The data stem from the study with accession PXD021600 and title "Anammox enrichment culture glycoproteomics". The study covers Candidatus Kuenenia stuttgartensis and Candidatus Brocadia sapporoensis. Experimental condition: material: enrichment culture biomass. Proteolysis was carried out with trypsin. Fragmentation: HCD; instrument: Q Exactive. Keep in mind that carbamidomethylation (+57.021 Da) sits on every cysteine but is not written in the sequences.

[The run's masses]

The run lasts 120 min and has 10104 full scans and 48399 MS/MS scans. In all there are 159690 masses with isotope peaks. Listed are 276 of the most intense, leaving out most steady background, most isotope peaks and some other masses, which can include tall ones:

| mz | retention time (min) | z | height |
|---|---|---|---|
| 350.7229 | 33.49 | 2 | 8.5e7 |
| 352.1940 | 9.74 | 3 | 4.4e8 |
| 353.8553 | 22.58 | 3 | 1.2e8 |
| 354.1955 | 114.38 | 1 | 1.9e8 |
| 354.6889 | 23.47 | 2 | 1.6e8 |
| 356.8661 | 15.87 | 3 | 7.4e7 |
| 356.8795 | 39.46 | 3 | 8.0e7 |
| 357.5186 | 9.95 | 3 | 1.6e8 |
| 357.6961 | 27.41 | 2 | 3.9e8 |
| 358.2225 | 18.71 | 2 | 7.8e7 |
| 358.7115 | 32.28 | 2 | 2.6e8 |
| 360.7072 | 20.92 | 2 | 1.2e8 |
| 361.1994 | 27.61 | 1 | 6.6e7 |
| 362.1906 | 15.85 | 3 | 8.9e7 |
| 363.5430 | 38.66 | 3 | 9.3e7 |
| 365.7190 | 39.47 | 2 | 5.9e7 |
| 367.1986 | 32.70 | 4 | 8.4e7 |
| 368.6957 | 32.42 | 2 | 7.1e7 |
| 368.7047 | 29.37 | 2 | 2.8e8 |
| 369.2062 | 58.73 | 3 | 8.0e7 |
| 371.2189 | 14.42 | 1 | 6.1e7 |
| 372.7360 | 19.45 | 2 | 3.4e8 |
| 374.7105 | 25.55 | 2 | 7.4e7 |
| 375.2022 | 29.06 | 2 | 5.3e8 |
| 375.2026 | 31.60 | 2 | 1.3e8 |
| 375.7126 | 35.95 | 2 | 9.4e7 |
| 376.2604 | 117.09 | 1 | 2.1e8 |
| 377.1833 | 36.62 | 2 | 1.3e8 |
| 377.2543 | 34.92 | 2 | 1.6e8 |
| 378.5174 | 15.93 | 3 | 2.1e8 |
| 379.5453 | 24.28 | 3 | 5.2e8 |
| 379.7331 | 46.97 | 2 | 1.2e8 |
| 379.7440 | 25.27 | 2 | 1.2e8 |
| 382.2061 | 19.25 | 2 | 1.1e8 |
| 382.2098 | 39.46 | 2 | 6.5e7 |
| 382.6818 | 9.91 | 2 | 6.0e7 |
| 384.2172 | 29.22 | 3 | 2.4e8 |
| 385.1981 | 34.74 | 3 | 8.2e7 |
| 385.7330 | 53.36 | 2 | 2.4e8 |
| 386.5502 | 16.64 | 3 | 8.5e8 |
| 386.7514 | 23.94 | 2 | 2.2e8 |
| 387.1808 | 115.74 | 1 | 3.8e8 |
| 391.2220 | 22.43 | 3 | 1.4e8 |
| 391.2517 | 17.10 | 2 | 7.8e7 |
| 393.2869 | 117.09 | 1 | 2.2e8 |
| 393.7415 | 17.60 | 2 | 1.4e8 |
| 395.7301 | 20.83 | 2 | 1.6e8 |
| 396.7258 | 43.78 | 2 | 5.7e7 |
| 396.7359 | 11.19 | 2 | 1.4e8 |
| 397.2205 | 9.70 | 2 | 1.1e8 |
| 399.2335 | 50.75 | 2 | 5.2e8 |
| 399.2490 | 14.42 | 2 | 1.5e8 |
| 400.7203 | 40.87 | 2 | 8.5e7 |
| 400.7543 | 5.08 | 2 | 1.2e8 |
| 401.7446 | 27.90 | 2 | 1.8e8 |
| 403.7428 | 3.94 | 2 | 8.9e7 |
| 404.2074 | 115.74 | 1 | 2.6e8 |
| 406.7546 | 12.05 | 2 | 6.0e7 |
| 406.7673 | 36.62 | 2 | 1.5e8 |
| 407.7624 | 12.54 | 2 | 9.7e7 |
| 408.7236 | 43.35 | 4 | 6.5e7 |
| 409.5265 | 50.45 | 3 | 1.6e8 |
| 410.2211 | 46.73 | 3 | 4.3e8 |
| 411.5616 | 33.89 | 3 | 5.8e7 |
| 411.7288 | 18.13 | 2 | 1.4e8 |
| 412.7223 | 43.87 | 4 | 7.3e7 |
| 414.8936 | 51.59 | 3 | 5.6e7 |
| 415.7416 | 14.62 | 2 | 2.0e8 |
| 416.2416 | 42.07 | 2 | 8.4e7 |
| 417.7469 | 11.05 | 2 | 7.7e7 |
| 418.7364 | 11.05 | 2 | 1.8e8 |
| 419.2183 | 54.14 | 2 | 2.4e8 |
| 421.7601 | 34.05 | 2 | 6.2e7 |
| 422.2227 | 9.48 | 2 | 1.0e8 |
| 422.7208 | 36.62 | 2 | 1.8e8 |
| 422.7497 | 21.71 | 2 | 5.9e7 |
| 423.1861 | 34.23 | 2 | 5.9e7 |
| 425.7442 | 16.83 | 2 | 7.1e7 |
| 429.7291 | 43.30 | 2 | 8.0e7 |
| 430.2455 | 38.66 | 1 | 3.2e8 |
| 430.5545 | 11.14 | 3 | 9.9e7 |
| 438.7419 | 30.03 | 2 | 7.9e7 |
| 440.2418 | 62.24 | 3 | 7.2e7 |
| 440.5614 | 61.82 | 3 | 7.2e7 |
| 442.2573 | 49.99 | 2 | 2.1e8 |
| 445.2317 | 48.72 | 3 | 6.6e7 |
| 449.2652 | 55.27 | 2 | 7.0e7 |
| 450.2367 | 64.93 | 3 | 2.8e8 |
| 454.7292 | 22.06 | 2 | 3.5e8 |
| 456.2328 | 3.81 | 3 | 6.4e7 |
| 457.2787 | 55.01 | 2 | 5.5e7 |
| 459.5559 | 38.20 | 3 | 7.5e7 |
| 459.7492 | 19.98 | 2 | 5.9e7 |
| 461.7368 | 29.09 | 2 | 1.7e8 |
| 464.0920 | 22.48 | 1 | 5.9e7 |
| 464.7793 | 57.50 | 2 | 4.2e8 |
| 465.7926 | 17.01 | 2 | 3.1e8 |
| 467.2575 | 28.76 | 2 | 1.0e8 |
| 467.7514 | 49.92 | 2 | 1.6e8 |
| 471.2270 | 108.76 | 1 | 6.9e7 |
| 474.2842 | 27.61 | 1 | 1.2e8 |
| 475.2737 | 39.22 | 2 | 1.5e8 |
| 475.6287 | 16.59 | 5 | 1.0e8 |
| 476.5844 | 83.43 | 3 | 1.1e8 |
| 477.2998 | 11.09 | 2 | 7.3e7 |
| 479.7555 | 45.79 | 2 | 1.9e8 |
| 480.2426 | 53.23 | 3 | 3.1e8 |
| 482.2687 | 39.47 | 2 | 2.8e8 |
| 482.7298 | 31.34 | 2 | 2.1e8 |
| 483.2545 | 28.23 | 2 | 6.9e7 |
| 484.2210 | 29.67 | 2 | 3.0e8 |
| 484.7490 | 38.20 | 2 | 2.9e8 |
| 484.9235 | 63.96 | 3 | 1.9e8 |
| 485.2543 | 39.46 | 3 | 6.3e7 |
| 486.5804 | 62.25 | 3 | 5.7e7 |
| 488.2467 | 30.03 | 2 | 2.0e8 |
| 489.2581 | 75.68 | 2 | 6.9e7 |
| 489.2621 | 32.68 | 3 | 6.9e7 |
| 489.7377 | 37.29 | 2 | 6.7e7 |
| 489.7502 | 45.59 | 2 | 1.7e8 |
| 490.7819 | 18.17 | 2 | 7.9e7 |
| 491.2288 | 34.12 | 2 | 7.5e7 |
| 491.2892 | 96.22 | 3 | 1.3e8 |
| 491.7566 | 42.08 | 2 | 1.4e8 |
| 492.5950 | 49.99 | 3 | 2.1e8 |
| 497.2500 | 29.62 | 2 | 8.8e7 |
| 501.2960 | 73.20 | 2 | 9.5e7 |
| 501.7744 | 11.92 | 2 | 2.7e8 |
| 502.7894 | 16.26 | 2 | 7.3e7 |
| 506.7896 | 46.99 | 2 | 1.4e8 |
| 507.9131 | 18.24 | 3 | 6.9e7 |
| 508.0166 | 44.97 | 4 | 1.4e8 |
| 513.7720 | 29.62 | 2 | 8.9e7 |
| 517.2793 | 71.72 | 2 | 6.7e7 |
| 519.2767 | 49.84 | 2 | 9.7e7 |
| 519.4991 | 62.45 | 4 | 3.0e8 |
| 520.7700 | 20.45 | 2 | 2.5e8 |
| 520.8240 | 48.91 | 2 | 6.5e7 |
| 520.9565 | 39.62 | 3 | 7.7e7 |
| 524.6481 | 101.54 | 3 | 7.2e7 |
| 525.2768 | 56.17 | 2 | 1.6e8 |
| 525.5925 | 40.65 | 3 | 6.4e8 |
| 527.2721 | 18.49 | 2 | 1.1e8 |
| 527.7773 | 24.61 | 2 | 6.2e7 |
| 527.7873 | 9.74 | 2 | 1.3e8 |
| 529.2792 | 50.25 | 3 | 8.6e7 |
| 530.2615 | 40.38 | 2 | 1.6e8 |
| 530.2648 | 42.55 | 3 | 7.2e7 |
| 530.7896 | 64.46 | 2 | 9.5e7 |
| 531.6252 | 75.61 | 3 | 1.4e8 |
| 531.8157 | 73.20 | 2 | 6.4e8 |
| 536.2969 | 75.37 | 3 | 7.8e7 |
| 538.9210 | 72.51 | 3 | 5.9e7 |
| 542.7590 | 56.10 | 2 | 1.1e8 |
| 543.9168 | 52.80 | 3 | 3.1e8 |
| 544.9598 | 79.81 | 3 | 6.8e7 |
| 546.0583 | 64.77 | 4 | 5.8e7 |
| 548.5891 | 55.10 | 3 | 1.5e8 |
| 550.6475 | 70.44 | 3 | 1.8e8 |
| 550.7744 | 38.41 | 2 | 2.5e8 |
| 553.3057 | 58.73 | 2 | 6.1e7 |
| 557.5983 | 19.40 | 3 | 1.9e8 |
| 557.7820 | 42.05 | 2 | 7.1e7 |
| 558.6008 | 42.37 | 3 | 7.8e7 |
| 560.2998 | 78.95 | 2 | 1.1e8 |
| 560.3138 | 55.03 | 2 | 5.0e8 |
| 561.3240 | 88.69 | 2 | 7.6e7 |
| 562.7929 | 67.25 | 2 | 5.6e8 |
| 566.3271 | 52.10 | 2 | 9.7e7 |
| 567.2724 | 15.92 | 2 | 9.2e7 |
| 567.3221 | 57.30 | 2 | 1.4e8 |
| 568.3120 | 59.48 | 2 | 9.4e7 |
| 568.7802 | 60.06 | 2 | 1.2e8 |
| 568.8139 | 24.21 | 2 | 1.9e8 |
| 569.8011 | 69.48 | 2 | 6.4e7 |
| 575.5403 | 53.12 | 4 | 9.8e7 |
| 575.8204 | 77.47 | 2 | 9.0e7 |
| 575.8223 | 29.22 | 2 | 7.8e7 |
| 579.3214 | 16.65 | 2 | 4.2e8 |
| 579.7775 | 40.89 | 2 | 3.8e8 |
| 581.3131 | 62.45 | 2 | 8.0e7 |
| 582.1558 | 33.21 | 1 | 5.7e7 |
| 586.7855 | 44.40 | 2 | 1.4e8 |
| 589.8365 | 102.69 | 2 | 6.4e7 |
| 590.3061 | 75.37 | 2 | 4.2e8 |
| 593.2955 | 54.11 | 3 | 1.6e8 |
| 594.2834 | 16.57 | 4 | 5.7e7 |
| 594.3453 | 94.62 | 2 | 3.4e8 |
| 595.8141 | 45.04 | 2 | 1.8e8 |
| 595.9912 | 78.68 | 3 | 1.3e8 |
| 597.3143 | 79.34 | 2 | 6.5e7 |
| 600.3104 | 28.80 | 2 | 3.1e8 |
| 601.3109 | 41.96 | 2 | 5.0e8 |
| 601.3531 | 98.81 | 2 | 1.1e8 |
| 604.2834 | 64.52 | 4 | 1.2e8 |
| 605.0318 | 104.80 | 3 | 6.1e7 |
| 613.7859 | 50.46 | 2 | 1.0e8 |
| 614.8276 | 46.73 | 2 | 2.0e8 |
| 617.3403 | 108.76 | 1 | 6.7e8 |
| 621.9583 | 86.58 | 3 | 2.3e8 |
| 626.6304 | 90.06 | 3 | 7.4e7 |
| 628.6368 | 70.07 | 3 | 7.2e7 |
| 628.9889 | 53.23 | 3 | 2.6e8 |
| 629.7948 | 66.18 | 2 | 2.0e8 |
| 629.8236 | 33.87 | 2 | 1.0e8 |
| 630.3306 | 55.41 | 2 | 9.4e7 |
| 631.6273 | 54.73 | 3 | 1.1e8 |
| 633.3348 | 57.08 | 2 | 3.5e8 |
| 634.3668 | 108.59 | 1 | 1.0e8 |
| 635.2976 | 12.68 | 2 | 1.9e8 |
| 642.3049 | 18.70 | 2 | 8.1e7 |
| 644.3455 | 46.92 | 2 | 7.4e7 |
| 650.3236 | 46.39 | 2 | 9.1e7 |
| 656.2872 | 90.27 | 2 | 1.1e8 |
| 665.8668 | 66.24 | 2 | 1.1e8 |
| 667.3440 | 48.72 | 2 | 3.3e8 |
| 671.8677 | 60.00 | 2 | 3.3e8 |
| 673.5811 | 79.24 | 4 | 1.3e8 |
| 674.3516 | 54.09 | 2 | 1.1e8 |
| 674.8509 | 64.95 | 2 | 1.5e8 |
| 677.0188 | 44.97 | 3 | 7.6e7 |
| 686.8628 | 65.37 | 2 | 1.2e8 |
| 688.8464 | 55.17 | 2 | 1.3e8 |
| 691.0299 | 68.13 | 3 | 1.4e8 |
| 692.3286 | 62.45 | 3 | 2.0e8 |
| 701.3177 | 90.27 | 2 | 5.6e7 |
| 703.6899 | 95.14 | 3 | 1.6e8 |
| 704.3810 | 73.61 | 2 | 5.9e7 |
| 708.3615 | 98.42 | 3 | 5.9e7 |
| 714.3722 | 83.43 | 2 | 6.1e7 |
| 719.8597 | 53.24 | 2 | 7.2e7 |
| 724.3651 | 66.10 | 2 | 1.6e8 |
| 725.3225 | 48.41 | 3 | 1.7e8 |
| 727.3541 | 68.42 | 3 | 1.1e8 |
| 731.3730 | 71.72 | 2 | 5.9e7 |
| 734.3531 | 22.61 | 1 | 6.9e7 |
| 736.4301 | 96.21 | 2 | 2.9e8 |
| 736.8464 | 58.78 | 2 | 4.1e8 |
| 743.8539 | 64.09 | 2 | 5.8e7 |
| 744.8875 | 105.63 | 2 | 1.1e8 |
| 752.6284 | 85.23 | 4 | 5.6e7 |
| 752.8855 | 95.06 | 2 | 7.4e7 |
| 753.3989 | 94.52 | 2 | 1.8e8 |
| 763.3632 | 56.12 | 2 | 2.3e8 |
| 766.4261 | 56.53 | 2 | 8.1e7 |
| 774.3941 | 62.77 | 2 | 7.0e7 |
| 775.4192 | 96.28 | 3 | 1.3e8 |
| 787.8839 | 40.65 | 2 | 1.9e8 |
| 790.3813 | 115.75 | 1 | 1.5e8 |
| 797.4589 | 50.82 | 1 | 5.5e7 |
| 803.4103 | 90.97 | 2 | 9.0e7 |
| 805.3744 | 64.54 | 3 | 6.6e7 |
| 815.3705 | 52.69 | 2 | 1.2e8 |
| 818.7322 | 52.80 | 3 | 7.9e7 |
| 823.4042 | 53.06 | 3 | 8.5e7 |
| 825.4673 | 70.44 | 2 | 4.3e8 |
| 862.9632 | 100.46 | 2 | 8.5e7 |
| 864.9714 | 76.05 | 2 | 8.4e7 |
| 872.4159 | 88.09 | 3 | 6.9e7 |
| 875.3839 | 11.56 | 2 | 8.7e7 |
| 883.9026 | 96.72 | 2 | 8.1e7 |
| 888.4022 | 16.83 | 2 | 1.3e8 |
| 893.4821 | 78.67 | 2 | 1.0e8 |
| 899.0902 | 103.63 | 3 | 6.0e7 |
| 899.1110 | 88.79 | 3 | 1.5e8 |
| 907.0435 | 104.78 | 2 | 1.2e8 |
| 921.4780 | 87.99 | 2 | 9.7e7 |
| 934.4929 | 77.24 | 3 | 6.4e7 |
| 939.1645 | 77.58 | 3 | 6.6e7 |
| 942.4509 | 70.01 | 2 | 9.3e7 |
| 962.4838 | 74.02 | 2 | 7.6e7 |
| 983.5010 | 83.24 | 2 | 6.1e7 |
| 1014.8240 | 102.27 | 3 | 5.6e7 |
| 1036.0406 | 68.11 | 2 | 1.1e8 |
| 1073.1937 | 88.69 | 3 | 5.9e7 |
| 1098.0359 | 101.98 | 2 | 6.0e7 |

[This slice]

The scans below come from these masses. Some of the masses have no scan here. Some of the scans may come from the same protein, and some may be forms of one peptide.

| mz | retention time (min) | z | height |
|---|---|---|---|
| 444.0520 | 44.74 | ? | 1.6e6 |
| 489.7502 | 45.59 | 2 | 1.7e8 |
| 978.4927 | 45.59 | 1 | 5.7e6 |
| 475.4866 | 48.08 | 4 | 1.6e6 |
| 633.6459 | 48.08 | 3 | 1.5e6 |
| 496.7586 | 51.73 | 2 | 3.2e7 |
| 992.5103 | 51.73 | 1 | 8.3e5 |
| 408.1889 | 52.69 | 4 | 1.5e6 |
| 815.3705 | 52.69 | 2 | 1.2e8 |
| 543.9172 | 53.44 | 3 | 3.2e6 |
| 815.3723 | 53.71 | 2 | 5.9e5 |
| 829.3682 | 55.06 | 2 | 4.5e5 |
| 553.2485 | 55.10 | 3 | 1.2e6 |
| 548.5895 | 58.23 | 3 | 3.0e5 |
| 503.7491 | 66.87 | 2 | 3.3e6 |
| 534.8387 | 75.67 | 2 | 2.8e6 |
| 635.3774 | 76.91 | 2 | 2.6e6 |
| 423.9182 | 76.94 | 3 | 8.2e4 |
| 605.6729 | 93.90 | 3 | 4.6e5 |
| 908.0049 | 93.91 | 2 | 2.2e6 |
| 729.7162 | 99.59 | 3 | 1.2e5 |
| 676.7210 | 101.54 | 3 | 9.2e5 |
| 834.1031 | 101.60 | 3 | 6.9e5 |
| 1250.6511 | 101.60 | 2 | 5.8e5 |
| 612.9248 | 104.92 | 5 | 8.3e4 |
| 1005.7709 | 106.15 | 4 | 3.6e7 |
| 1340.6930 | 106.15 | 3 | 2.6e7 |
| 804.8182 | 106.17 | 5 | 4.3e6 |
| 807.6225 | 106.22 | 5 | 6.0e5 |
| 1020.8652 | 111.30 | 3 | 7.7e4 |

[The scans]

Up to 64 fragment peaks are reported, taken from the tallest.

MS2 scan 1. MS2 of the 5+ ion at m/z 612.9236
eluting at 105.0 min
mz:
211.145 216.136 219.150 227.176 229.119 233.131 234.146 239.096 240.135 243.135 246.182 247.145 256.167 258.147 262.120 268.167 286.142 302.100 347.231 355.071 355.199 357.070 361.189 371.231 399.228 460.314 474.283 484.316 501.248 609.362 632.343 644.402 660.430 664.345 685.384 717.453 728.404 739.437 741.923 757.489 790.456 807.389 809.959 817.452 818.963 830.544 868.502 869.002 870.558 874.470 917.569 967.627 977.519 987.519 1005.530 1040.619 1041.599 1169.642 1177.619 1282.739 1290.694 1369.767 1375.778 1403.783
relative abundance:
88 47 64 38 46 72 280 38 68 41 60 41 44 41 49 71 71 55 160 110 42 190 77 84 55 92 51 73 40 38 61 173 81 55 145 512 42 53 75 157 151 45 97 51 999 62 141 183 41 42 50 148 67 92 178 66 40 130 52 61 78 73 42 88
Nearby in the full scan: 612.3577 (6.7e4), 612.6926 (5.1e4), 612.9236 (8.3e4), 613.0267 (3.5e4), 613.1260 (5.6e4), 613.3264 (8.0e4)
Candidate: VFNISALEAGEDPYGVESNTPIIGLDLVK
Est. probability: 90%
Alternatives: -
Ions assigned:
219.150  a2
246.182  y2
247.145  b2
361.189  b3
484.316  y9++
632.343  b6
644.402  y6
728.404  b7-NH3
757.489  y7
874.470  b8
967.627  y9

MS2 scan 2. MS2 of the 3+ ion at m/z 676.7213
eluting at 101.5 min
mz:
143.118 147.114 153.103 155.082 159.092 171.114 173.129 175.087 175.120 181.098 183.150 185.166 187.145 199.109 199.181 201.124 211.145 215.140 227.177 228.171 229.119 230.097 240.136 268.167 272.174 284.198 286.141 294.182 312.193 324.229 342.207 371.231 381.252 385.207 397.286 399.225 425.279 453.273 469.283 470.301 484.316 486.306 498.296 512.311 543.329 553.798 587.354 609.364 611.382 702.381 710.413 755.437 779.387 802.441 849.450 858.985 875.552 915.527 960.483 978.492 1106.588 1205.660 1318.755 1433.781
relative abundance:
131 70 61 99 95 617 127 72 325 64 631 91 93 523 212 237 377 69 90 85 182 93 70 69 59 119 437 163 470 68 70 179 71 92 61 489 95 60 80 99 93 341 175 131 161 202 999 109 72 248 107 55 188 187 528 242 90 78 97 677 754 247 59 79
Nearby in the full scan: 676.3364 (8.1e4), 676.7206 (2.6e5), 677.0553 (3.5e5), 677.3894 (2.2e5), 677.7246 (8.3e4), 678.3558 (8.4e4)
Candidate: TPIIGLDLVKEFDTPTLR
Est. probability: 99%
Alternatives: -
Ions assigned:
171.114  a2
175.120  y1
181.098  b2-H2O
183.150  internal PI-CO
187.145  internal TL-CO
199.109  b2
199.181  internal II-CO
201.124  internal LD-CO
211.145  internal PI
215.140  internal TL
227.177  internal II
228.171  internal VK
229.119  internal LD
284.198  a3
286.141  internal GLD
294.182  y5++
312.193  b3
324.229  internal PII
342.207  internal LDL
381.252  internal PIIG
399.225  internal IGLD
425.279  b4
469.283  y4-NH3
470.301  internal LVKE
486.306  y4
553.798  y9++
587.354  y5
609.364  internal PIIGLD
702.381  y6
710.413  b7
802.441  y14++
849.450  y7
858.985  y15++
915.527  y16++
960.483  y8-H2O
978.492  y8
1106.588  y9
1205.660  y10
1433.781  y12

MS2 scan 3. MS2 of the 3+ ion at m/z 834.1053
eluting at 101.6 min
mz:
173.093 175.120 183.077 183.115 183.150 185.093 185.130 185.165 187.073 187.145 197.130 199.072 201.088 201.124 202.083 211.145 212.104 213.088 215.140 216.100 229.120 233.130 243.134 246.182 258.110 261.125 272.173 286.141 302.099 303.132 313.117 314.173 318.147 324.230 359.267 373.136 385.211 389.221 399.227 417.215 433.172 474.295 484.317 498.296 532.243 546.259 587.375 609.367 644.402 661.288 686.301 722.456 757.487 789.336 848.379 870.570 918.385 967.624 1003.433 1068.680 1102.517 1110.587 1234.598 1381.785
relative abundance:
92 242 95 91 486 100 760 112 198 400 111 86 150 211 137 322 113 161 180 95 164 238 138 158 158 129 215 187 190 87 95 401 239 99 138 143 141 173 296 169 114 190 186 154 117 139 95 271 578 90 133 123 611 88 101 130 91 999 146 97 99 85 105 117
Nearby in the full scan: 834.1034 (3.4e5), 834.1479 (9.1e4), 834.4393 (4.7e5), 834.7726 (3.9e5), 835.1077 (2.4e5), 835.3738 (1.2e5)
Relative to scan 1, the neutral mass is about 560.29 Da lighter. Recurring here: that scan's y2, y6, y7, y9 and y9++.
Candidate: ALEAGEDPYGVESNTPIIGLDLVK
Est. probability: 99%
Alternatives: -
Ions assigned:
185.130  b2
246.182  y2
258.110  internal EAG
286.141  internal GVE
302.099  internal GED
303.132  internal SNT
314.173  b3
318.147  internal PYG
324.230  internal PII
359.267  y3
373.136  internal AGED
385.211  b4
399.227  internal IGLD
417.215  internal PYGV
433.172  internal DPYG
474.295  y4
484.317  y9++
546.259  internal PYGVE
587.375  y5
609.367  internal PIIGLD
644.402  y6
686.301  b7
757.487  y7
870.570  y8
967.624  y9
1003.433  b10
1068.680  y10
1102.517  b11

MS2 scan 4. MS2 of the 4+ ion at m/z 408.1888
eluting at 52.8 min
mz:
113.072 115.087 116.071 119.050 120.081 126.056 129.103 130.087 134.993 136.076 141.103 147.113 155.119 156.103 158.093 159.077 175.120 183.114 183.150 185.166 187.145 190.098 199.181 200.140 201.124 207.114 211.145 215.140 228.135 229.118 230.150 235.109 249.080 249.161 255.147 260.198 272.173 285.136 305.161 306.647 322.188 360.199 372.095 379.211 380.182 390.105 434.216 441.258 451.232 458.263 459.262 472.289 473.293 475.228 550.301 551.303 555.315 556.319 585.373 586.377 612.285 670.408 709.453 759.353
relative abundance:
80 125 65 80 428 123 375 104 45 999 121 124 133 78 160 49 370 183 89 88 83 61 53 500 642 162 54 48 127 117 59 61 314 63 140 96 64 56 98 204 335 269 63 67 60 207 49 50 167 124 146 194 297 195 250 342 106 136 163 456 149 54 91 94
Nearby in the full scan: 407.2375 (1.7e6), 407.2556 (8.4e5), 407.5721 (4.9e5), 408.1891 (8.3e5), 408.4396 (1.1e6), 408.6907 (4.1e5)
Candidate: DIYASGTYFHDGGAR
Est. probability: 90%
Alternatives: -
Ions assigned:
120.081  F immonium
136.076  Y immonium
158.093  y1-NH3
175.120  y1
201.124  a2
229.118  b2
306.647  y6++
360.199  y4
380.182  y7++
475.228  y5
612.285  y6
759.353  y7

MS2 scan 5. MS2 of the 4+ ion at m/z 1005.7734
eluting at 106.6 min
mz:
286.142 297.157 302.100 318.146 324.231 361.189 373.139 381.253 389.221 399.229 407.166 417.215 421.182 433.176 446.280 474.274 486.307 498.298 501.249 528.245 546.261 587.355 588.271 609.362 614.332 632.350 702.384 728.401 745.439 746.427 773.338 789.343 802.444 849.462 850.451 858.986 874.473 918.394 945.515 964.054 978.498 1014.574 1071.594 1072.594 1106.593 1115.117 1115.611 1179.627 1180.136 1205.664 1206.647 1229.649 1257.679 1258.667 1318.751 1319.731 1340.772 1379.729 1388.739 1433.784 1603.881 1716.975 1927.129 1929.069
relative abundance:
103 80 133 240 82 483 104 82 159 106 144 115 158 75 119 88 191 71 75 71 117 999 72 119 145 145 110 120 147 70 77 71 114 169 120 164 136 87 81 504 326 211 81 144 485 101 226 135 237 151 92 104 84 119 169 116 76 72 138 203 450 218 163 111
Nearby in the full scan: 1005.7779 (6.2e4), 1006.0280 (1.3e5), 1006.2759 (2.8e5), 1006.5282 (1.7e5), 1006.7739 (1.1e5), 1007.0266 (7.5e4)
Compared with scan 1, the neutral mass is about 959.48 Da heavier. Recurring here: scan 1's b3, b6 and b8. Moved by the same mass, divided by the ion's charge: that scan's y2 to 1205.664 (y10 here), y6 to 1603.881 (y14 here), y7 to 1716.975 (y15 here), y9++ to 964.054 (y17++ here).
Candidate: VFNISALEAGEDPYGVESNTPIIGLDLVKEFDTPTLR
Est. probability: 99%
Alternatives: -
Ions assigned:
286.142  internal GVE
302.100  internal GED
318.146  internal PYG
324.231  internal PII
361.189  b3
373.139  internal AGED
381.253  internal PIIG
399.229  internal IGLD
417.215  internal PYGV
433.176  internal DPYG
446.280  a4
474.274  b4
486.307  y4
546.261  internal PYGVE
587.355  y5
609.362  internal PIIGLD
614.332  b6-H2O
632.350  b6
702.384  y6
728.401  b7-NH3
745.439  b7
802.444  y14++
849.462  y7
858.986  y15++
874.473  b8
945.515  b9
964.054  y17++
978.498  y8
1014.574  y18++
1071.594  y19++
1106.593  y9
1115.117  y20++
1115.611  y20++ M+1
1179.627  y21++
1180.136  y21++ M+1
1205.664  y10
1257.679  y23++
1258.667  y35+++
1318.751  y11
1433.784  y12
1603.881  y14
1716.975  y15

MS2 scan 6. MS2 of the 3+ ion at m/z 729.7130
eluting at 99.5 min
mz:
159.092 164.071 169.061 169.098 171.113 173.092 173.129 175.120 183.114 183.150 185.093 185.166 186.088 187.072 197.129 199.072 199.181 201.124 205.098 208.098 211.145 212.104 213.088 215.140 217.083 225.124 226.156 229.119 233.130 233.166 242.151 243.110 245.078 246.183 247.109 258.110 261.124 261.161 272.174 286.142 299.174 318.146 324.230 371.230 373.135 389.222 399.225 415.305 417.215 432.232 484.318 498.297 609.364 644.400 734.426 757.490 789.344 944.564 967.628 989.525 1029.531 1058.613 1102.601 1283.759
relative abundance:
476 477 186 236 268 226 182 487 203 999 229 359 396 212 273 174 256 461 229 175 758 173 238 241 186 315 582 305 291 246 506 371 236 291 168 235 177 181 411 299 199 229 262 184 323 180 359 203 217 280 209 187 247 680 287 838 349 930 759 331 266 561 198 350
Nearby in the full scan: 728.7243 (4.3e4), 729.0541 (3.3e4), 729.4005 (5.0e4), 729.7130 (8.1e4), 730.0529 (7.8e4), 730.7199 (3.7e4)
Compared with scan 3, this peptide measures about 313.18 Da lighter. The peaks in common include that scan's y2, y6, y7, y9 and y9++. Moved by the same mass: scan 3's b11 to 789.344 (b8 here).
Candidate: AGEDPYGVESNTPIIGLDLVK
Est. probability: 90%
Alternatives: -
Ions assigned:
246.183  y2
258.110  b3
373.135  b4
484.318  y9++
644.400  y6
757.490  y7
789.344  b8
967.628  y9

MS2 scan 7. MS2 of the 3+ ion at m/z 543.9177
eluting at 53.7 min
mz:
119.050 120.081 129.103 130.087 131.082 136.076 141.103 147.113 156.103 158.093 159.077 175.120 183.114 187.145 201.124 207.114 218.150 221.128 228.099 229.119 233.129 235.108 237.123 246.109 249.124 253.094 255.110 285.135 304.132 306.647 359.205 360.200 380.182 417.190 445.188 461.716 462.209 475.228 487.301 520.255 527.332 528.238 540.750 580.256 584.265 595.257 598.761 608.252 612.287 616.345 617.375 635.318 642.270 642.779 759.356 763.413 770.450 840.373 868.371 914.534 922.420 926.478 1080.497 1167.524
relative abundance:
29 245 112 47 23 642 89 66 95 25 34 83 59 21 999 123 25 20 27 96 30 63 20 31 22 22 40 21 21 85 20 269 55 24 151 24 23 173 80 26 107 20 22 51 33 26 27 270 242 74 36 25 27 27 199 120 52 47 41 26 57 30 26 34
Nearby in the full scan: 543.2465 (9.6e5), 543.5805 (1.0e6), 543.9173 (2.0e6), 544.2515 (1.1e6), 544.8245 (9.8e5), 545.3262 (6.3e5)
The same neutral mass as scan 4, at another charge. Recurring here: scan 4's b2, y1, y4, y5, y6, y6++, y7 and y7++.
Candidate: DIYASGTYFHDGGAR
Est. probability: 99%
Alternatives: -
Ions assigned:
120.081  F immonium
131.082  internal AS-CO
136.076  Y immonium
158.093  y1-NH3
159.077  internal AS
175.120  y1
201.124  a2
207.114  internal YA-CO
228.099  internal SGT-H2O
229.119  b2
235.108  internal YA
246.109  internal SGT
253.094  internal HD
285.135  internal FH
306.647  y6++
360.200  y4
380.182  y7++
461.716  y8++
475.228  y5
540.750  y10++
584.265  y11++
595.257  y6-NH3
612.287  y6
759.356  y7
922.420  y8
1080.497  y10
1167.524  y11

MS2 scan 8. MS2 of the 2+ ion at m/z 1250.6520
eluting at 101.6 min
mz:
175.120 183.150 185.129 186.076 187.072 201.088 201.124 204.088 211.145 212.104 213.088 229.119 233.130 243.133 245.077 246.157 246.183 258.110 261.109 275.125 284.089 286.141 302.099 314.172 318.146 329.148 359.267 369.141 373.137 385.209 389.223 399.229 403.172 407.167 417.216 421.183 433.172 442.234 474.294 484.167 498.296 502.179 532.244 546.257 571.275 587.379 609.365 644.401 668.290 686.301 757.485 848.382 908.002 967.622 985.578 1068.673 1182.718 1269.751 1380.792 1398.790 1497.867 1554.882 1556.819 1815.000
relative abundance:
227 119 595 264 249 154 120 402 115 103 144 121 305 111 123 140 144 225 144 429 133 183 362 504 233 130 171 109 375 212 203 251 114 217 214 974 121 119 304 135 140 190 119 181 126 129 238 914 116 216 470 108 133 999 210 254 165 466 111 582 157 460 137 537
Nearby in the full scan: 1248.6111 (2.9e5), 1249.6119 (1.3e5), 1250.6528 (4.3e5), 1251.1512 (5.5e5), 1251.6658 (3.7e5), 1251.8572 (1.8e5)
The same neutral mass as scan 3, at another charge and at about the same time. Recurring here: scan 3's y2, y3, y4, y5, y6, y7, y9 and y10.
Candidate: ALEAGEDPYGVESNTPIIGLDLVK
Est. probability: 99%
Alternatives: -
Ions assigned:
183.150  internal PI-CO
185.129  b2
187.072  internal GE
201.088  internal EA
201.124  internal VE-CO
211.145  internal PI
213.088  internal DP
229.119  internal VE
243.133  internal LE
245.077  internal ED
246.183  y2
258.110  internal EAG
284.089  internal GED-H2O
286.141  internal GVE
302.099  internal GED
314.172  b3
318.146  internal PYG
359.267  y3
373.137  internal AGED
385.209  b4
399.229  internal IGLD
417.216  internal PYGV
433.172  internal DPYG
442.234  b5
474.294  y4
546.257  internal PYGVE
571.275  b6
587.379  y5
609.365  internal PIIGLD
644.401  y6
668.290  b7-H2O
686.301  b7
757.485  y7
908.002  y17++
967.622  y9
1068.673  y10
1182.718  y11
1269.751  y12
1380.792  y13-H2O
1398.790  y13
1497.867  y14
1554.882  y15
1815.000  y17

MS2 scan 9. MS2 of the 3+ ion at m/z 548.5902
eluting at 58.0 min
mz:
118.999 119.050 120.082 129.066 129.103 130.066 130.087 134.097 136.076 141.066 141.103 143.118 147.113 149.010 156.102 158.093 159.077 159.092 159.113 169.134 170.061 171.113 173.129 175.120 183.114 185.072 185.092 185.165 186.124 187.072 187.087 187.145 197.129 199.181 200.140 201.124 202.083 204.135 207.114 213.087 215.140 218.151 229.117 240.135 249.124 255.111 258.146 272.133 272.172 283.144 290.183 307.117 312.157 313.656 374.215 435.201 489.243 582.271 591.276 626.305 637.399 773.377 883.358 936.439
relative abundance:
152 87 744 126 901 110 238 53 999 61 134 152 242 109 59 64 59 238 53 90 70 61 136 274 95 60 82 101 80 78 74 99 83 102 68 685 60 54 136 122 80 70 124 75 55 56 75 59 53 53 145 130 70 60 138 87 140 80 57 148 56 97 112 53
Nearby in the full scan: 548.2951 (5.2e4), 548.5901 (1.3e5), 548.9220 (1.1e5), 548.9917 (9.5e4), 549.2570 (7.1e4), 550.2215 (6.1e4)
Candidate: unidentified

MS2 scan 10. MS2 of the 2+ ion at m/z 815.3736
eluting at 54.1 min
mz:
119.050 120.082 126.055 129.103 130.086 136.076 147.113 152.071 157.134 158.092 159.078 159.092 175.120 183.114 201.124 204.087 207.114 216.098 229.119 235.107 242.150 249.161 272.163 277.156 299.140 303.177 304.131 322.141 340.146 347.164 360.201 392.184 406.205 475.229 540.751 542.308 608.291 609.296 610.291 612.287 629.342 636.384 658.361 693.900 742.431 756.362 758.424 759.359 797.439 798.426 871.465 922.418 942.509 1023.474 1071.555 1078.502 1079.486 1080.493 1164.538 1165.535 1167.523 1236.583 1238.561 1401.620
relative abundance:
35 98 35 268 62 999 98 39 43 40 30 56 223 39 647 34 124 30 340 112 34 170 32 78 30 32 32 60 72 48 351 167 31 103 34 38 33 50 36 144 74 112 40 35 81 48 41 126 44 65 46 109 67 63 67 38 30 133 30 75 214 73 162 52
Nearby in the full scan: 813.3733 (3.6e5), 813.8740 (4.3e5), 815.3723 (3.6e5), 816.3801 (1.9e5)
The same neutral mass as scan 7, at another charge and at about the same time. Recurring here: scan 7's y4, y5, y6, y7, y8, y10, y10++ and y11.
Candidate: DIYASGTYFHDGGAR
Est. probability: 99%
Alternatives: -
Ions assigned:
120.082  F immonium
136.076  Y immonium
158.092  y1-NH3
159.078  internal AS
175.120  y1
201.124  a2
207.114  internal YA-CO
216.098  internal ASG
229.119  b2
235.107  internal YA
249.161  internal IY-CO
277.156  internal IY
303.177  y3
304.131  internal YAS-H2O
322.141  internal YAS
360.201  y4
392.184  b3
475.229  y5
540.751  y10++
612.287  y6
759.359  y7
922.418  y8
1023.474  y9
1080.493  y10
1167.523  y11
1238.561  y12
1401.620  y13

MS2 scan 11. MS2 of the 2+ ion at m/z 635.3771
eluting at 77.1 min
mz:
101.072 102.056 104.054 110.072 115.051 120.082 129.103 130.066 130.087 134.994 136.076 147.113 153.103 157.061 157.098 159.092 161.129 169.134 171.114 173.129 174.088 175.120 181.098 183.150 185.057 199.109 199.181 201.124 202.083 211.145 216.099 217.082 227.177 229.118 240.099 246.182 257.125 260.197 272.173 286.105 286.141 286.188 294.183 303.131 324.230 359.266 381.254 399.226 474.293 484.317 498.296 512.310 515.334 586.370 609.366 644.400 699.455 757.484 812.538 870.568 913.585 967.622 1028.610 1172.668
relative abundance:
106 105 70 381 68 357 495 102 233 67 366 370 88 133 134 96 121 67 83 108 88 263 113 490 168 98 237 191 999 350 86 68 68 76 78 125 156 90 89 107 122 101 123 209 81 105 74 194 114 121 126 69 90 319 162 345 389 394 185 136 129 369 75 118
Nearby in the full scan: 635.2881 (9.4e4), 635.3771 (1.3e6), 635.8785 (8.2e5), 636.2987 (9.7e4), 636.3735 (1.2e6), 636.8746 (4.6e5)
Against scan 6, this peptide measures about 917.38 Da lighter. Recurring here: scan 6's y2, y6, y7, y9 and y9++.
Candidate: SNTPIIGLDLVK
Est. probability: 99%
Alternatives: -
Ions assigned:
129.103  y1-H2O
130.087  y1-NH3
147.113  y1
174.088  a2
185.057  b2-NH3
202.083  b2
246.182  y2
286.105  b3-NH3
286.141  internal GLD
303.131  b3
324.230  internal PII
359.266  y3
381.254  internal PIIG
399.226  internal IGLD
474.293  y4
484.317  y9++
609.366  internal PIIGLD
644.400  y6
757.484  y7
870.568  y8
967.622  y9

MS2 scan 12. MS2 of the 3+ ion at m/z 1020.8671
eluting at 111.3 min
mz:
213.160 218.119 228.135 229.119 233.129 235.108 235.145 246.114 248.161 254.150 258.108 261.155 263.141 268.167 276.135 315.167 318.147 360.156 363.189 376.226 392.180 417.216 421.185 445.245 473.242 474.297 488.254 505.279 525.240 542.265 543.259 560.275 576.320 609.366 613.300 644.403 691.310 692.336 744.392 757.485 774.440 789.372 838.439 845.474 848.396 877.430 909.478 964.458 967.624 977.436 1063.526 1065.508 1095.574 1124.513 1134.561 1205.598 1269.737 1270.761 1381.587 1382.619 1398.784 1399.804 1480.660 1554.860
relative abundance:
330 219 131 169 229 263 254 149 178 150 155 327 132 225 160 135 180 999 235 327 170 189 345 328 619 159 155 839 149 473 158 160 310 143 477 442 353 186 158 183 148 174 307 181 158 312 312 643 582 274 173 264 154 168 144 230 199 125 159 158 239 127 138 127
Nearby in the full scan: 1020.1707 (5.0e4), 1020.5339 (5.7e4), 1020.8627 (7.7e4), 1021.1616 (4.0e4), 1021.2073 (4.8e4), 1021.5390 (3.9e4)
The same neutral mass as scan 1, at another charge, but 6 min later. The peaks in common include scan 1's y6, y7 and y9.
Candidate: VFNISALEAGEDPYGVESNTPIIGLDLVK
Est. probability: 90%
Alternatives: -
Ions assigned:
474.297  y4
644.403  y6
757.485  y7
967.624  y9
1269.737  y12
1398.784  y13
1554.860  y15

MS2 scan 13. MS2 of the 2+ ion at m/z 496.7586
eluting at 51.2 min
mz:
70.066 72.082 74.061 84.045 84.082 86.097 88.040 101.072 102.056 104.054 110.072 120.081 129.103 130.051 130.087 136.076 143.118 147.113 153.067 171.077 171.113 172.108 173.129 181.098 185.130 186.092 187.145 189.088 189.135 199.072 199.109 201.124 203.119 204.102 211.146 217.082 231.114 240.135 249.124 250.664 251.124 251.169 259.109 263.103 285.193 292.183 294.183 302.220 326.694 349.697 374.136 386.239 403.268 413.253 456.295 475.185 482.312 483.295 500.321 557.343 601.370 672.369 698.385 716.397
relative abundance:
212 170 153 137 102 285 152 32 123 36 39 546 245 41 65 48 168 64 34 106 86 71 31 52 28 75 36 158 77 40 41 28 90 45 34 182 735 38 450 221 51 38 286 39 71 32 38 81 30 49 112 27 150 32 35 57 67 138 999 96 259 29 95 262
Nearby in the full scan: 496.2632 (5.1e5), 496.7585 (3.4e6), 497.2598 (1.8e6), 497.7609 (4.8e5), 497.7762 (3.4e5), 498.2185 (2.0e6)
Candidate: EFDTPTLR(me)
Est. probability: 90%
Alternatives: -
Ions assigned:
70.066  P immonium
74.061  T immonium
84.045  E-H2O immonium
86.097  L/I immonium
88.040  D immonium
102.056  a1
120.081  F immonium
171.113  internal TP-CO
172.108  y1-NH3
181.098  internal TP-H2O
189.088  internal DT-CO
189.135  y1
199.072  internal DT-H2O
199.109  internal TP
217.082  internal DT
249.124  a2
250.664  y4++
259.109  b2-H2O
263.103  internal FD
285.193  y2-NH3
292.183  y5-H2O++
302.220  y2
349.697  y6-H2O++
374.136  b3-H2O
386.239  y3-NH3
403.268  y3
475.185  b4-H2O
482.312  y4-H2O
483.295  y4-NH3
500.321  y4
601.370  y5
698.385  y6-H2O
716.397  y6

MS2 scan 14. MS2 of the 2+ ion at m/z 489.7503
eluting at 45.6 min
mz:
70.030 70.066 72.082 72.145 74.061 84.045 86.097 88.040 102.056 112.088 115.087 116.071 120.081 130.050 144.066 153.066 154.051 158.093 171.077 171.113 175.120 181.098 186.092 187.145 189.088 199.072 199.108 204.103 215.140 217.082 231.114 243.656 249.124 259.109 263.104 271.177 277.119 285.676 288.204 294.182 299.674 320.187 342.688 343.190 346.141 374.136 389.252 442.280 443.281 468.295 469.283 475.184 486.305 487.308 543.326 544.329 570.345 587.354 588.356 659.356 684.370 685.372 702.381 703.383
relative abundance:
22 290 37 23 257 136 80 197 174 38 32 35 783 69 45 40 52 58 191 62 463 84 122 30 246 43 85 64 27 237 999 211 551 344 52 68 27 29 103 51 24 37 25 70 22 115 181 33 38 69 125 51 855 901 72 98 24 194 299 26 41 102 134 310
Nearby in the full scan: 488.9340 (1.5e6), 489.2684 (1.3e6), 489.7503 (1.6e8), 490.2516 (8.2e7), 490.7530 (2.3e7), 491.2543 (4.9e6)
Compared with scan 13, this peptide measures about 14.02 Da lighter. Moved by the same mass, divided by the ion's charge: scan 13's y1 to 175.120, y2 to 288.204, y3 to 389.252, y4 to 486.305, y4++ to 243.656.
Candidate: EFDTPTLR
Est. probability: 99%
Alternatives: -
Ions assigned:
70.066  P immonium
74.061  T immonium
84.045  E-H2O immonium
86.097  L/I immonium
88.040  D immonium
102.056  a1
112.088  R-NH3 immonium
120.081  F immonium
158.093  y1-NH3
171.113  internal TP-CO
175.120  y1
181.098  internal TP-H2O
187.145  internal TL-CO
189.088  internal DT-CO
199.072  internal DT-H2O
199.108  internal TP
215.140  internal TL
217.082  internal DT
243.656  y4++
249.124  a2
259.109  b2-H2O
263.104  internal FD
271.177  y2-NH3
277.119  b2
288.204  y2
294.182  y5++
342.688  y6-H2O++
374.136  b3-H2O
389.252  y3
468.295  y4-H2O
469.283  y4-NH3
475.184  b4-H2O
486.305  y4
587.354  y5
684.370  y6-H2O
702.381  y6

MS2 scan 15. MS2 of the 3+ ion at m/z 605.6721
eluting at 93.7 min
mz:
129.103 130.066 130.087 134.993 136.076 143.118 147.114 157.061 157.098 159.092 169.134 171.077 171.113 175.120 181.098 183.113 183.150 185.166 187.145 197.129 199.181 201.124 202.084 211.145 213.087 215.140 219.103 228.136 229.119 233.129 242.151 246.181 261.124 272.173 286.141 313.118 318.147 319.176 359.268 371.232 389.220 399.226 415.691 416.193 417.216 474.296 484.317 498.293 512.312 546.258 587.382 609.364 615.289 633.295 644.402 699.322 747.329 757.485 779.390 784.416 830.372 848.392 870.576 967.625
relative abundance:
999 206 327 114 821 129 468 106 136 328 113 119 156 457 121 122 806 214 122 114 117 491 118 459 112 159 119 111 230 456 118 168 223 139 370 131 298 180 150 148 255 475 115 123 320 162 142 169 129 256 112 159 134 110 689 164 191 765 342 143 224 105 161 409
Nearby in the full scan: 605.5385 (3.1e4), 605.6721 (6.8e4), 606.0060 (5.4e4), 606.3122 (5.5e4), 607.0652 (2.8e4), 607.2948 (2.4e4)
Against scan 6, the neutral mass is about 372.12 Da lighter. The peaks in common include that scan's y2, y6, y7, y9 and y9++. Moved by the same mass: that scan's b8 to 417.216 (b4 here).
Candidate: PYGVESNTPIIGLDLVK
Est. probability: 99%
Alternatives: -
Ions assigned:
129.103  y1-H2O
130.087  y1-NH3
136.076  Y immonium
143.118  internal IG-CO
147.114  y1
157.098  internal GV
171.113  internal IG
183.150  internal PI-CO
201.124  internal VE-CO
202.084  internal SN
211.145  internal PI
229.119  internal VE
233.129  a2
246.181  y2
261.124  b2
286.141  internal GVE
318.147  b3
359.268  y3
389.220  a4
399.226  internal IGLD
417.216  b4
474.296  y4
484.317  y9++
546.258  b5
587.382  y5
609.364  internal PIIGLD
615.289  b6-H2O
633.295  b6
644.402  y6
747.329  b7
757.485  y7
830.372  b8-H2O
848.392  b8
870.576  y8
967.625  y9

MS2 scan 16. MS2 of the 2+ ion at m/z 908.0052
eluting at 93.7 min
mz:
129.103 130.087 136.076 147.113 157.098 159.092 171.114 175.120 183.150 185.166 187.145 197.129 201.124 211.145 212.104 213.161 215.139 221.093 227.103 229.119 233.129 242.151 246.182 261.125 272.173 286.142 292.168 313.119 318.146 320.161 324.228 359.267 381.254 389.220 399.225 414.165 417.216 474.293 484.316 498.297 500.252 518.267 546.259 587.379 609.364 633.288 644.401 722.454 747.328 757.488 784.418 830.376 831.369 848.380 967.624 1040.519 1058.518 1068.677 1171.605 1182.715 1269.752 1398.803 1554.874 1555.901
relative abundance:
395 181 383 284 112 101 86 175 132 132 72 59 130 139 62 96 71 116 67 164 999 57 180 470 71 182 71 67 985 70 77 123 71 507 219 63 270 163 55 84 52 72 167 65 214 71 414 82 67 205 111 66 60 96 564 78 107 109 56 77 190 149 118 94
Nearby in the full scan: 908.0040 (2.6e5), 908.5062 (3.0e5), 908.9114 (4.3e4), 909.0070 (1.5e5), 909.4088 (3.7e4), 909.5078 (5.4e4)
The same neutral mass as scan 15, in a different charge state and at about the same time. Shared peaks include that scan's y2, y3, y4, y5, y6, y7, y9 and y9++.
Candidate: PYGVESNTPIIGLDLVK
Est. probability: 99%
Alternatives: -
Ions assigned:
129.103  y1-H2O
130.087  y1-NH3
136.076  Y immonium
147.113  y1
157.098  internal GV
171.114  internal IG
183.150  internal PI-CO
185.166  internal LV-CO
201.124  internal VE-CO
211.145  internal PI
213.161  internal LV
221.093  internal YG
229.119  internal VE
233.129  a2
246.182  y2
261.125  b2
286.142  internal GVE
318.146  b3
320.161  internal YGV
324.228  internal PII
359.267  y3
381.254  internal PIIG
389.220  a4
399.225  internal IGLD
417.216  b4
474.293  y4
484.316  y9++
518.267  a5
546.259  b5
587.379  y5
609.364  internal PIIGLD
633.288  b6
644.401  y6
747.328  b7
757.488  y7
830.376  b8-H2O
848.380  b8
967.624  y9
1040.519  b10-H2O
1058.518  b10
1068.677  y10
1171.605  b11
1182.715  y11
1269.752  y12
1554.874  y15

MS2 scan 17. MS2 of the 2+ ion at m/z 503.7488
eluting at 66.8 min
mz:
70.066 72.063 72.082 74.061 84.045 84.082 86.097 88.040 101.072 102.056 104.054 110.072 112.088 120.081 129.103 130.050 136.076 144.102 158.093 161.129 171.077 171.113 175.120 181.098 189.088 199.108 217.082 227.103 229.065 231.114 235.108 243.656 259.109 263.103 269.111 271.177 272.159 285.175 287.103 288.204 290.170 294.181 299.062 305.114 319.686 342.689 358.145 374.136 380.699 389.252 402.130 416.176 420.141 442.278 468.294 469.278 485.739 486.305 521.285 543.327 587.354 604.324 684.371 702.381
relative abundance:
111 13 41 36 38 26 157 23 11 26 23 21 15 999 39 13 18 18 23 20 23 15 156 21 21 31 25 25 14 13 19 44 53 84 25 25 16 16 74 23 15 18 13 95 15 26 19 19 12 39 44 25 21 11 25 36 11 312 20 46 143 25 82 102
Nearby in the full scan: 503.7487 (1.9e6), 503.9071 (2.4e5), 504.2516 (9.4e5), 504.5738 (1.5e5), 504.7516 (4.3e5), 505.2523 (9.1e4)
Against scan 14, the neutral mass is about 28.00 Da heavier. Shared peaks include that scan's y1, y2, y3, y4, y4++, y5, y5++ and y6. Moved by the same mass: scan 14's b2 to 305.114.
Candidate: (fo)-EFDTPTLR
Est. probability: 75%
Alternatives: -
Ions assigned:
70.066  P immonium
74.061  T immonium
84.045  E-H2O immonium
86.097  L/I immonium
88.040  D immonium
102.056  E immonium
112.088  R-NH3 immonium
120.081  F immonium
130.050  a1
158.093  y1-NH3
171.113  internal TP-CO
175.120  y1
181.098  internal TP-H2O
189.088  internal DT-CO
199.108  internal TP
217.082  internal DT
235.108  internal FD-CO
243.656  y4++
263.103  internal FD
271.177  y2-NH3
285.175  y5-H2O++
287.103  b2-H2O
288.204  y2
294.181  y5++
305.114  b2
342.689  y6-H2O++
389.252  y3
402.130  b3-H2O
420.141  b3
468.294  y4-H2O
469.278  y4-NH3
486.305  y4
587.354  y5
684.371  y6-H2O
702.381  y6

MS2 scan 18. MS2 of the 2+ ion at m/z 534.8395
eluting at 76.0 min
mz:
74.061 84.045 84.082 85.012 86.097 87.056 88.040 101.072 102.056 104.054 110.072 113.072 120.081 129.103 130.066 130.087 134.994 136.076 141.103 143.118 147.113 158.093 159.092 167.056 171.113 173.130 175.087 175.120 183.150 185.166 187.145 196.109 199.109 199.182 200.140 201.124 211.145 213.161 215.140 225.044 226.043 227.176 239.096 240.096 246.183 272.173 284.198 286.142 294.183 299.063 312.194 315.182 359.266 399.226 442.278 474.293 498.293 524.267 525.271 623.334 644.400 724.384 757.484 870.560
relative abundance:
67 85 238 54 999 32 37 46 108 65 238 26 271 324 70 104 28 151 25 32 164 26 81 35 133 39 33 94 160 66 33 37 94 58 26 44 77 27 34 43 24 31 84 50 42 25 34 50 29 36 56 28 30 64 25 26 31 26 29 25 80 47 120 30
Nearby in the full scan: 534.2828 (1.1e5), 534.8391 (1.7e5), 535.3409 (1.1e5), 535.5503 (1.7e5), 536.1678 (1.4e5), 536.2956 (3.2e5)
Relative to scan 11, this peptide measures about 201.08 Da lighter. Recurring here: that scan's y1, y2, y3, y4, y6 and y7.
Candidate: TPIIGLDLVK
Est. probability: 99%
Alternatives: -
Ions assigned:
74.061  a1
84.082  K-NH3 immonium
86.097  L/I immonium
88.040  D immonium
129.103  y1-H2O
130.087  y1-NH3
147.113  y1
171.113  a2
199.109  b2
246.183  y2
284.198  a3
286.142  internal GLD
294.183  b3-H2O
312.194  b3
359.266  y3
399.226  internal IGLD
474.293  y4
644.400  y6
757.484  y7

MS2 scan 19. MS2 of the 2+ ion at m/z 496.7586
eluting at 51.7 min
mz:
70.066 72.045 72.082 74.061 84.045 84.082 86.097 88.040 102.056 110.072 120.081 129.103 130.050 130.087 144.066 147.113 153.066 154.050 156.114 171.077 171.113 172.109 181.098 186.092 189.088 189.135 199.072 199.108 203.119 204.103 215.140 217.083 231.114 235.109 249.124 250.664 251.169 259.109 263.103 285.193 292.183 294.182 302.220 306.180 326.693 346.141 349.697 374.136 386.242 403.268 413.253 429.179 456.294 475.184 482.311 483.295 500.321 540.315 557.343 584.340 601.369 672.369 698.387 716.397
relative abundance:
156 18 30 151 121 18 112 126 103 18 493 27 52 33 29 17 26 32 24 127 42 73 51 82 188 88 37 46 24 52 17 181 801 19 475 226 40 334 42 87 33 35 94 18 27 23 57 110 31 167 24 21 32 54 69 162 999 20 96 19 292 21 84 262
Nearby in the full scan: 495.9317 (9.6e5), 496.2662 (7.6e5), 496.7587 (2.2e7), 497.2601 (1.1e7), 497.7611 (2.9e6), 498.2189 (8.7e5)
The same precursor as scan 13 and at about the same time. The peaks in common include scan 13's y1, y2, y3, y4, y4++, y5 and y6.
Candidate: EFDTPTLR(me)
Est. probability: 90%
Alternatives: -
Ions assigned:
70.066  P immonium
74.061  T immonium
84.045  E-H2O immonium
86.097  L/I immonium
88.040  D immonium
102.056  a1
120.081  F immonium
171.113  internal TP-CO
172.109  y1-NH3
181.098  internal TP-H2O
189.088  internal DT-CO
189.135  y1
199.072  internal DT-H2O
199.108  internal TP
215.140  internal TL
217.083  internal DT
235.109  internal FD-CO
249.124  a2
250.664  y4++
259.109  b2-H2O
263.103  internal FD
285.193  y2-NH3
292.183  y5-H2O++
302.220  y2
349.697  y6-H2O++
374.136  b3-H2O
386.242  y3-NH3
403.268  y3
475.184  b4-H2O
482.311  y4-H2O
483.295  y4-NH3
500.321  y4
584.340  y5-NH3
601.369  y5
698.387  y6-H2O
716.397  y6

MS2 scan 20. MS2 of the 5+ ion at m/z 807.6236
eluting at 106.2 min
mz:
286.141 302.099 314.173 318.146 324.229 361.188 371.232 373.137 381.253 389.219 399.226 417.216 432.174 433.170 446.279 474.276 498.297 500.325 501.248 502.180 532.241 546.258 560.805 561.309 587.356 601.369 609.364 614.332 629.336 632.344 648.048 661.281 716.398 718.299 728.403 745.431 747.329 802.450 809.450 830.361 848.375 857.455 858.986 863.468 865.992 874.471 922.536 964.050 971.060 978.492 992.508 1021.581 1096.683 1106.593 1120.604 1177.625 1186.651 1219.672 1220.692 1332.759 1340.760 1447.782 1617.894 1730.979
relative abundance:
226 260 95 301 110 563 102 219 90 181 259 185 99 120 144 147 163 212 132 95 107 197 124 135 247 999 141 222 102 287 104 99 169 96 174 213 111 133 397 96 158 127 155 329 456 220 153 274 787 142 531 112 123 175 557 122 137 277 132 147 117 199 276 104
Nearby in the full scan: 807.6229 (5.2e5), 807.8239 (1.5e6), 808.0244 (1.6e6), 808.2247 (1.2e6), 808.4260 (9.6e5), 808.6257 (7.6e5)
Candidate: no reliable match

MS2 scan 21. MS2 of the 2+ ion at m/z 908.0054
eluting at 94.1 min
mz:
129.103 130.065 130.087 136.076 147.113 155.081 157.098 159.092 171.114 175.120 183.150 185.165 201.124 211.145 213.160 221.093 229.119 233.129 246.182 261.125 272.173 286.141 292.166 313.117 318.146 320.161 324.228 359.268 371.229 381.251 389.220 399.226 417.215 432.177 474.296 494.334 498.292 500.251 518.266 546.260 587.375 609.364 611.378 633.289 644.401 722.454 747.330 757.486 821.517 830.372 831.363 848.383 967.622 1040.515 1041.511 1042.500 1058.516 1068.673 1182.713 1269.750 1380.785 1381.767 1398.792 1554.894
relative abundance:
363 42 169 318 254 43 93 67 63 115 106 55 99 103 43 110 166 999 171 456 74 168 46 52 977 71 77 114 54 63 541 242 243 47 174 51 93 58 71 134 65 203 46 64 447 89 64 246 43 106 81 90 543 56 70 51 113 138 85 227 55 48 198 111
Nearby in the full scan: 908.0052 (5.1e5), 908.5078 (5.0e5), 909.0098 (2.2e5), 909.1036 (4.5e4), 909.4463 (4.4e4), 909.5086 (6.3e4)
The same precursor as scan 16 and at about the same time. Shared peaks include scan 16's y5, y6, y7, y9, y10, y11, y12 and y15.
Candidate: PYGVESNTPIIGLDLVK
Est. probability: 99%
Alternatives: -
Ions assigned:
129.103  y1-H2O
130.087  y1-NH3
136.076  Y immonium
147.113  y1
157.098  internal GV
171.114  internal IG
183.150  internal PI-CO
185.165  internal LV-CO
201.124  internal VE-CO
211.145  internal PI
213.160  internal LV
221.093  internal YG
229.119  internal VE
233.129  a2
246.182  y2
261.125  b2
286.141  internal GVE
318.146  b3
320.161  internal YGV
324.228  internal PII
359.268  y3
381.251  internal PIIG
389.220  a4
399.226  internal IGLD
417.215  b4
432.177  internal ESNT
474.296  y4
494.334  internal PIIGL
518.266  a5
546.260  b5
587.375  y5
609.364  internal PIIGLD
633.289  b6
644.401  y6
747.330  b7
757.486  y7
830.372  b8-H2O
831.363  b8-NH3
848.383  b8
967.622  y9
1040.515  b10-H2O
1041.511  b10-H2O M+1
1058.516  b10
1068.673  y10
1182.713  y11
1269.750  y12
1380.785  y13-H2O
1381.767  y13-NH3
1398.792  y13
1554.894  y15

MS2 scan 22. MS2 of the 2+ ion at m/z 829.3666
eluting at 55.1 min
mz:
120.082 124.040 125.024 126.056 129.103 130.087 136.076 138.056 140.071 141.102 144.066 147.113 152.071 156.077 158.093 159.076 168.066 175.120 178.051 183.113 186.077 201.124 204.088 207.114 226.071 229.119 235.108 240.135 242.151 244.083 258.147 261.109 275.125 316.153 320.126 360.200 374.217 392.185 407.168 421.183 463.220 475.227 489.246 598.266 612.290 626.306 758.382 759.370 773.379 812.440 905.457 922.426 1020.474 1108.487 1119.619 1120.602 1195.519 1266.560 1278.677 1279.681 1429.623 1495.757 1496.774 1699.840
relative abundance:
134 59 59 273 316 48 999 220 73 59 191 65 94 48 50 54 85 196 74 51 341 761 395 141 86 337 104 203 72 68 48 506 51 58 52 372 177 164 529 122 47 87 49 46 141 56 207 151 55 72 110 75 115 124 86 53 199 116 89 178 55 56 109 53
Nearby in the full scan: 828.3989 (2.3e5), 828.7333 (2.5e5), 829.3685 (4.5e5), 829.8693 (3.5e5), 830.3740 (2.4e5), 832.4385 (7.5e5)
Compared with scan 10, the neutral mass is about 27.99 Da heavier. The peaks in common include that scan's b2, b3, y1, y4, y5, y6 and y8. Moved by the same mass: that scan's y10 to 1108.487, y11 to 1195.519, y12 to 1266.560, y13 to 1429.623.
Candidate: DIYASGT(fo)YFHDGGAR
Est. probability: 85%
Alternatives: -
Ions assigned:
120.082  F immonium
136.076  Y immonium
158.093  y1-NH3
175.120  y1
201.124  a2
229.119  b2
360.200  y4
392.185  b3
463.220  b4
475.227  y5
598.266  y11++
612.290  y6
922.426  y8
1108.487  y10
1195.519  y11
1266.560  y12
1429.623  y13

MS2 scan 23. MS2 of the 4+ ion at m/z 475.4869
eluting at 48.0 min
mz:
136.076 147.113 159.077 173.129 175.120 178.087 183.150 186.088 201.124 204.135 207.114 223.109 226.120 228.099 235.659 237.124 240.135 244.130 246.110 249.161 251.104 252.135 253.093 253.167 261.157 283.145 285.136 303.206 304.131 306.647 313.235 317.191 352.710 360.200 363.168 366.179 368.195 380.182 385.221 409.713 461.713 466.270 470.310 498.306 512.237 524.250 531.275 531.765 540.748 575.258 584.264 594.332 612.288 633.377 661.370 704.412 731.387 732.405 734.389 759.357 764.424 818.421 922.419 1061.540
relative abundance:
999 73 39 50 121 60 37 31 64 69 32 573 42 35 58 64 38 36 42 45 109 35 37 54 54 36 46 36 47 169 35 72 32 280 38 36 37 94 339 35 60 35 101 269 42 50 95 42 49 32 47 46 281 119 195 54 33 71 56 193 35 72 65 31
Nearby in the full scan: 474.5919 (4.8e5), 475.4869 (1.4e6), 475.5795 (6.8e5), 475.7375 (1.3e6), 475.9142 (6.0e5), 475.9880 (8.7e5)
Against scan 10, this peptide measures about 269.19 Da heavier. The peaks in common include that scan's y1, y4, y6, y7, y8 and y10++. Moved by the same mass: that scan's b2 to 498.306 (b4 here), b3 to 661.370 (b5 here).
Candidate: LRDIYASGTYFHDGGAR
Est. probability: 99%
Alternatives: -
Ions assigned:
136.076  Y immonium
159.077  internal AS
175.120  y1
186.088  internal GGA
228.099  internal SGT-H2O
246.110  internal SGT
253.093  internal HD
253.167  b2-NH3
285.136  internal FH
306.647  y6++
360.200  y4
368.195  b3-NH3
380.182  y7++
385.221  b3
461.713  y8++
470.310  a4
498.306  b4
512.237  y9++
540.748  y10++
575.258  y11-H2O++
584.264  y11++
612.288  y6
633.377  a5
661.370  b5
704.412  a6
732.405  b6
759.357  y7
922.419  y8

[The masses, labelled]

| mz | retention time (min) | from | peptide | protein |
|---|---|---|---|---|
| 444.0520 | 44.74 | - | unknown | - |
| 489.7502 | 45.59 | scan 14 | EFDTPTLR | kuste2860 |
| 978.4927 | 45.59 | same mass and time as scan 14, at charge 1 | EFDTPTLR | kuste2860 |
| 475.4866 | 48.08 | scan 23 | LRDIYASGTYFHDGGAR | kuste2860 |
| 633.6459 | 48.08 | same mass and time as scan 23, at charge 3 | LRDIYASGTYFHDGGAR | kuste2860 |
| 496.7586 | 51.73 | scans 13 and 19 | EFDTPTLR(me) | kuste2860 |
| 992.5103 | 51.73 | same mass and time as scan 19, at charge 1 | EFDTPTLR(me) | kuste2860 |
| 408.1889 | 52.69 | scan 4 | DIYASGTYFHDGGAR | kuste2860 |
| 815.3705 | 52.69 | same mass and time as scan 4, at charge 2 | DIYASGTYFHDGGAR | kuste2860 |
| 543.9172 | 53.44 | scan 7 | DIYASGTYFHDGGAR | kuste2860 |
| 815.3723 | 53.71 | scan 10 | DIYASGTYFHDGGAR | kuste2860 |
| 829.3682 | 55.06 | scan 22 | DIYASGT(fo)YFHDGGAR | kuste2860 |
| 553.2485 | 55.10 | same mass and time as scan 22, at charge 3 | DIYASGT(fo)YFHDGGAR | kuste2860 |
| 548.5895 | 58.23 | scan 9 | unknown | - |
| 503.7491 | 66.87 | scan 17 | (fo)-EFDTPTLR (uncertain) | kuste2860, if the peptide is right |
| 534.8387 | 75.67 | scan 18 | TPIIGLDLVK | kuste2860 |
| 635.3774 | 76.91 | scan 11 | SNTPIIGLDLVK | kuste2860 |
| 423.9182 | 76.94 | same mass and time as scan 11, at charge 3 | SNTPIIGLDLVK | kuste2860 |
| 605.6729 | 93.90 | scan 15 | PYGVESNTPIIGLDLVK | kuste2860 |
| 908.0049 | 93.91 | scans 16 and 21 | PYGVESNTPIIGLDLVK | kuste2860 |
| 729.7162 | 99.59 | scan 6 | AGEDPYGVESNTPIIGLDLVK | kuste2860 |
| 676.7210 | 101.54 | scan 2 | TPIIGLDLVKEFDTPTLR | kuste2860 |
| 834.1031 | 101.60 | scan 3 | ALEAGEDPYGVESNTPIIGLDLVK | kuste2860 |
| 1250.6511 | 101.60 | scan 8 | ALEAGEDPYGVESNTPIIGLDLVK | kuste2860 |
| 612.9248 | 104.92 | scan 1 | VFNISALEAGEDPYGVESNTPIIGLDLVK | kuste2860 |
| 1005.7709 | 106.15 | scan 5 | VFNISALEAGEDPYGVESNTPIIGLDLVKEFDTPTLR | kuste2860 |
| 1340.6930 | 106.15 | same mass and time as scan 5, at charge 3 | VFNISALEAGEDPYGVESNTPIIGLDLVKEFDTPTLR | kuste2860 |
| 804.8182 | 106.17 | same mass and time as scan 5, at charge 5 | VFNISALEAGEDPYGVESNTPIIGLDLVKEFDTPTLR | kuste2860 |
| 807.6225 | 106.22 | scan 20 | unknown | - |
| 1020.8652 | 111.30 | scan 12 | VFNISALEAGEDPYGVESNTPIIGLDLVK | kuste2860 |

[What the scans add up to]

- Scans 1, 2, 3, 4, 5, 6, 7, 8, 10, 11, 12, 13, 14, 15, 16, 18, 19, 21, 22 and 23: 11 peptides of Hydrazine synthase subunit gamma (kuste2860, Q1Q0T3, Kuenenia stuttgartiensis). These scans cover residues 265-316 of its 353 residues. Scan 17 may belong here too.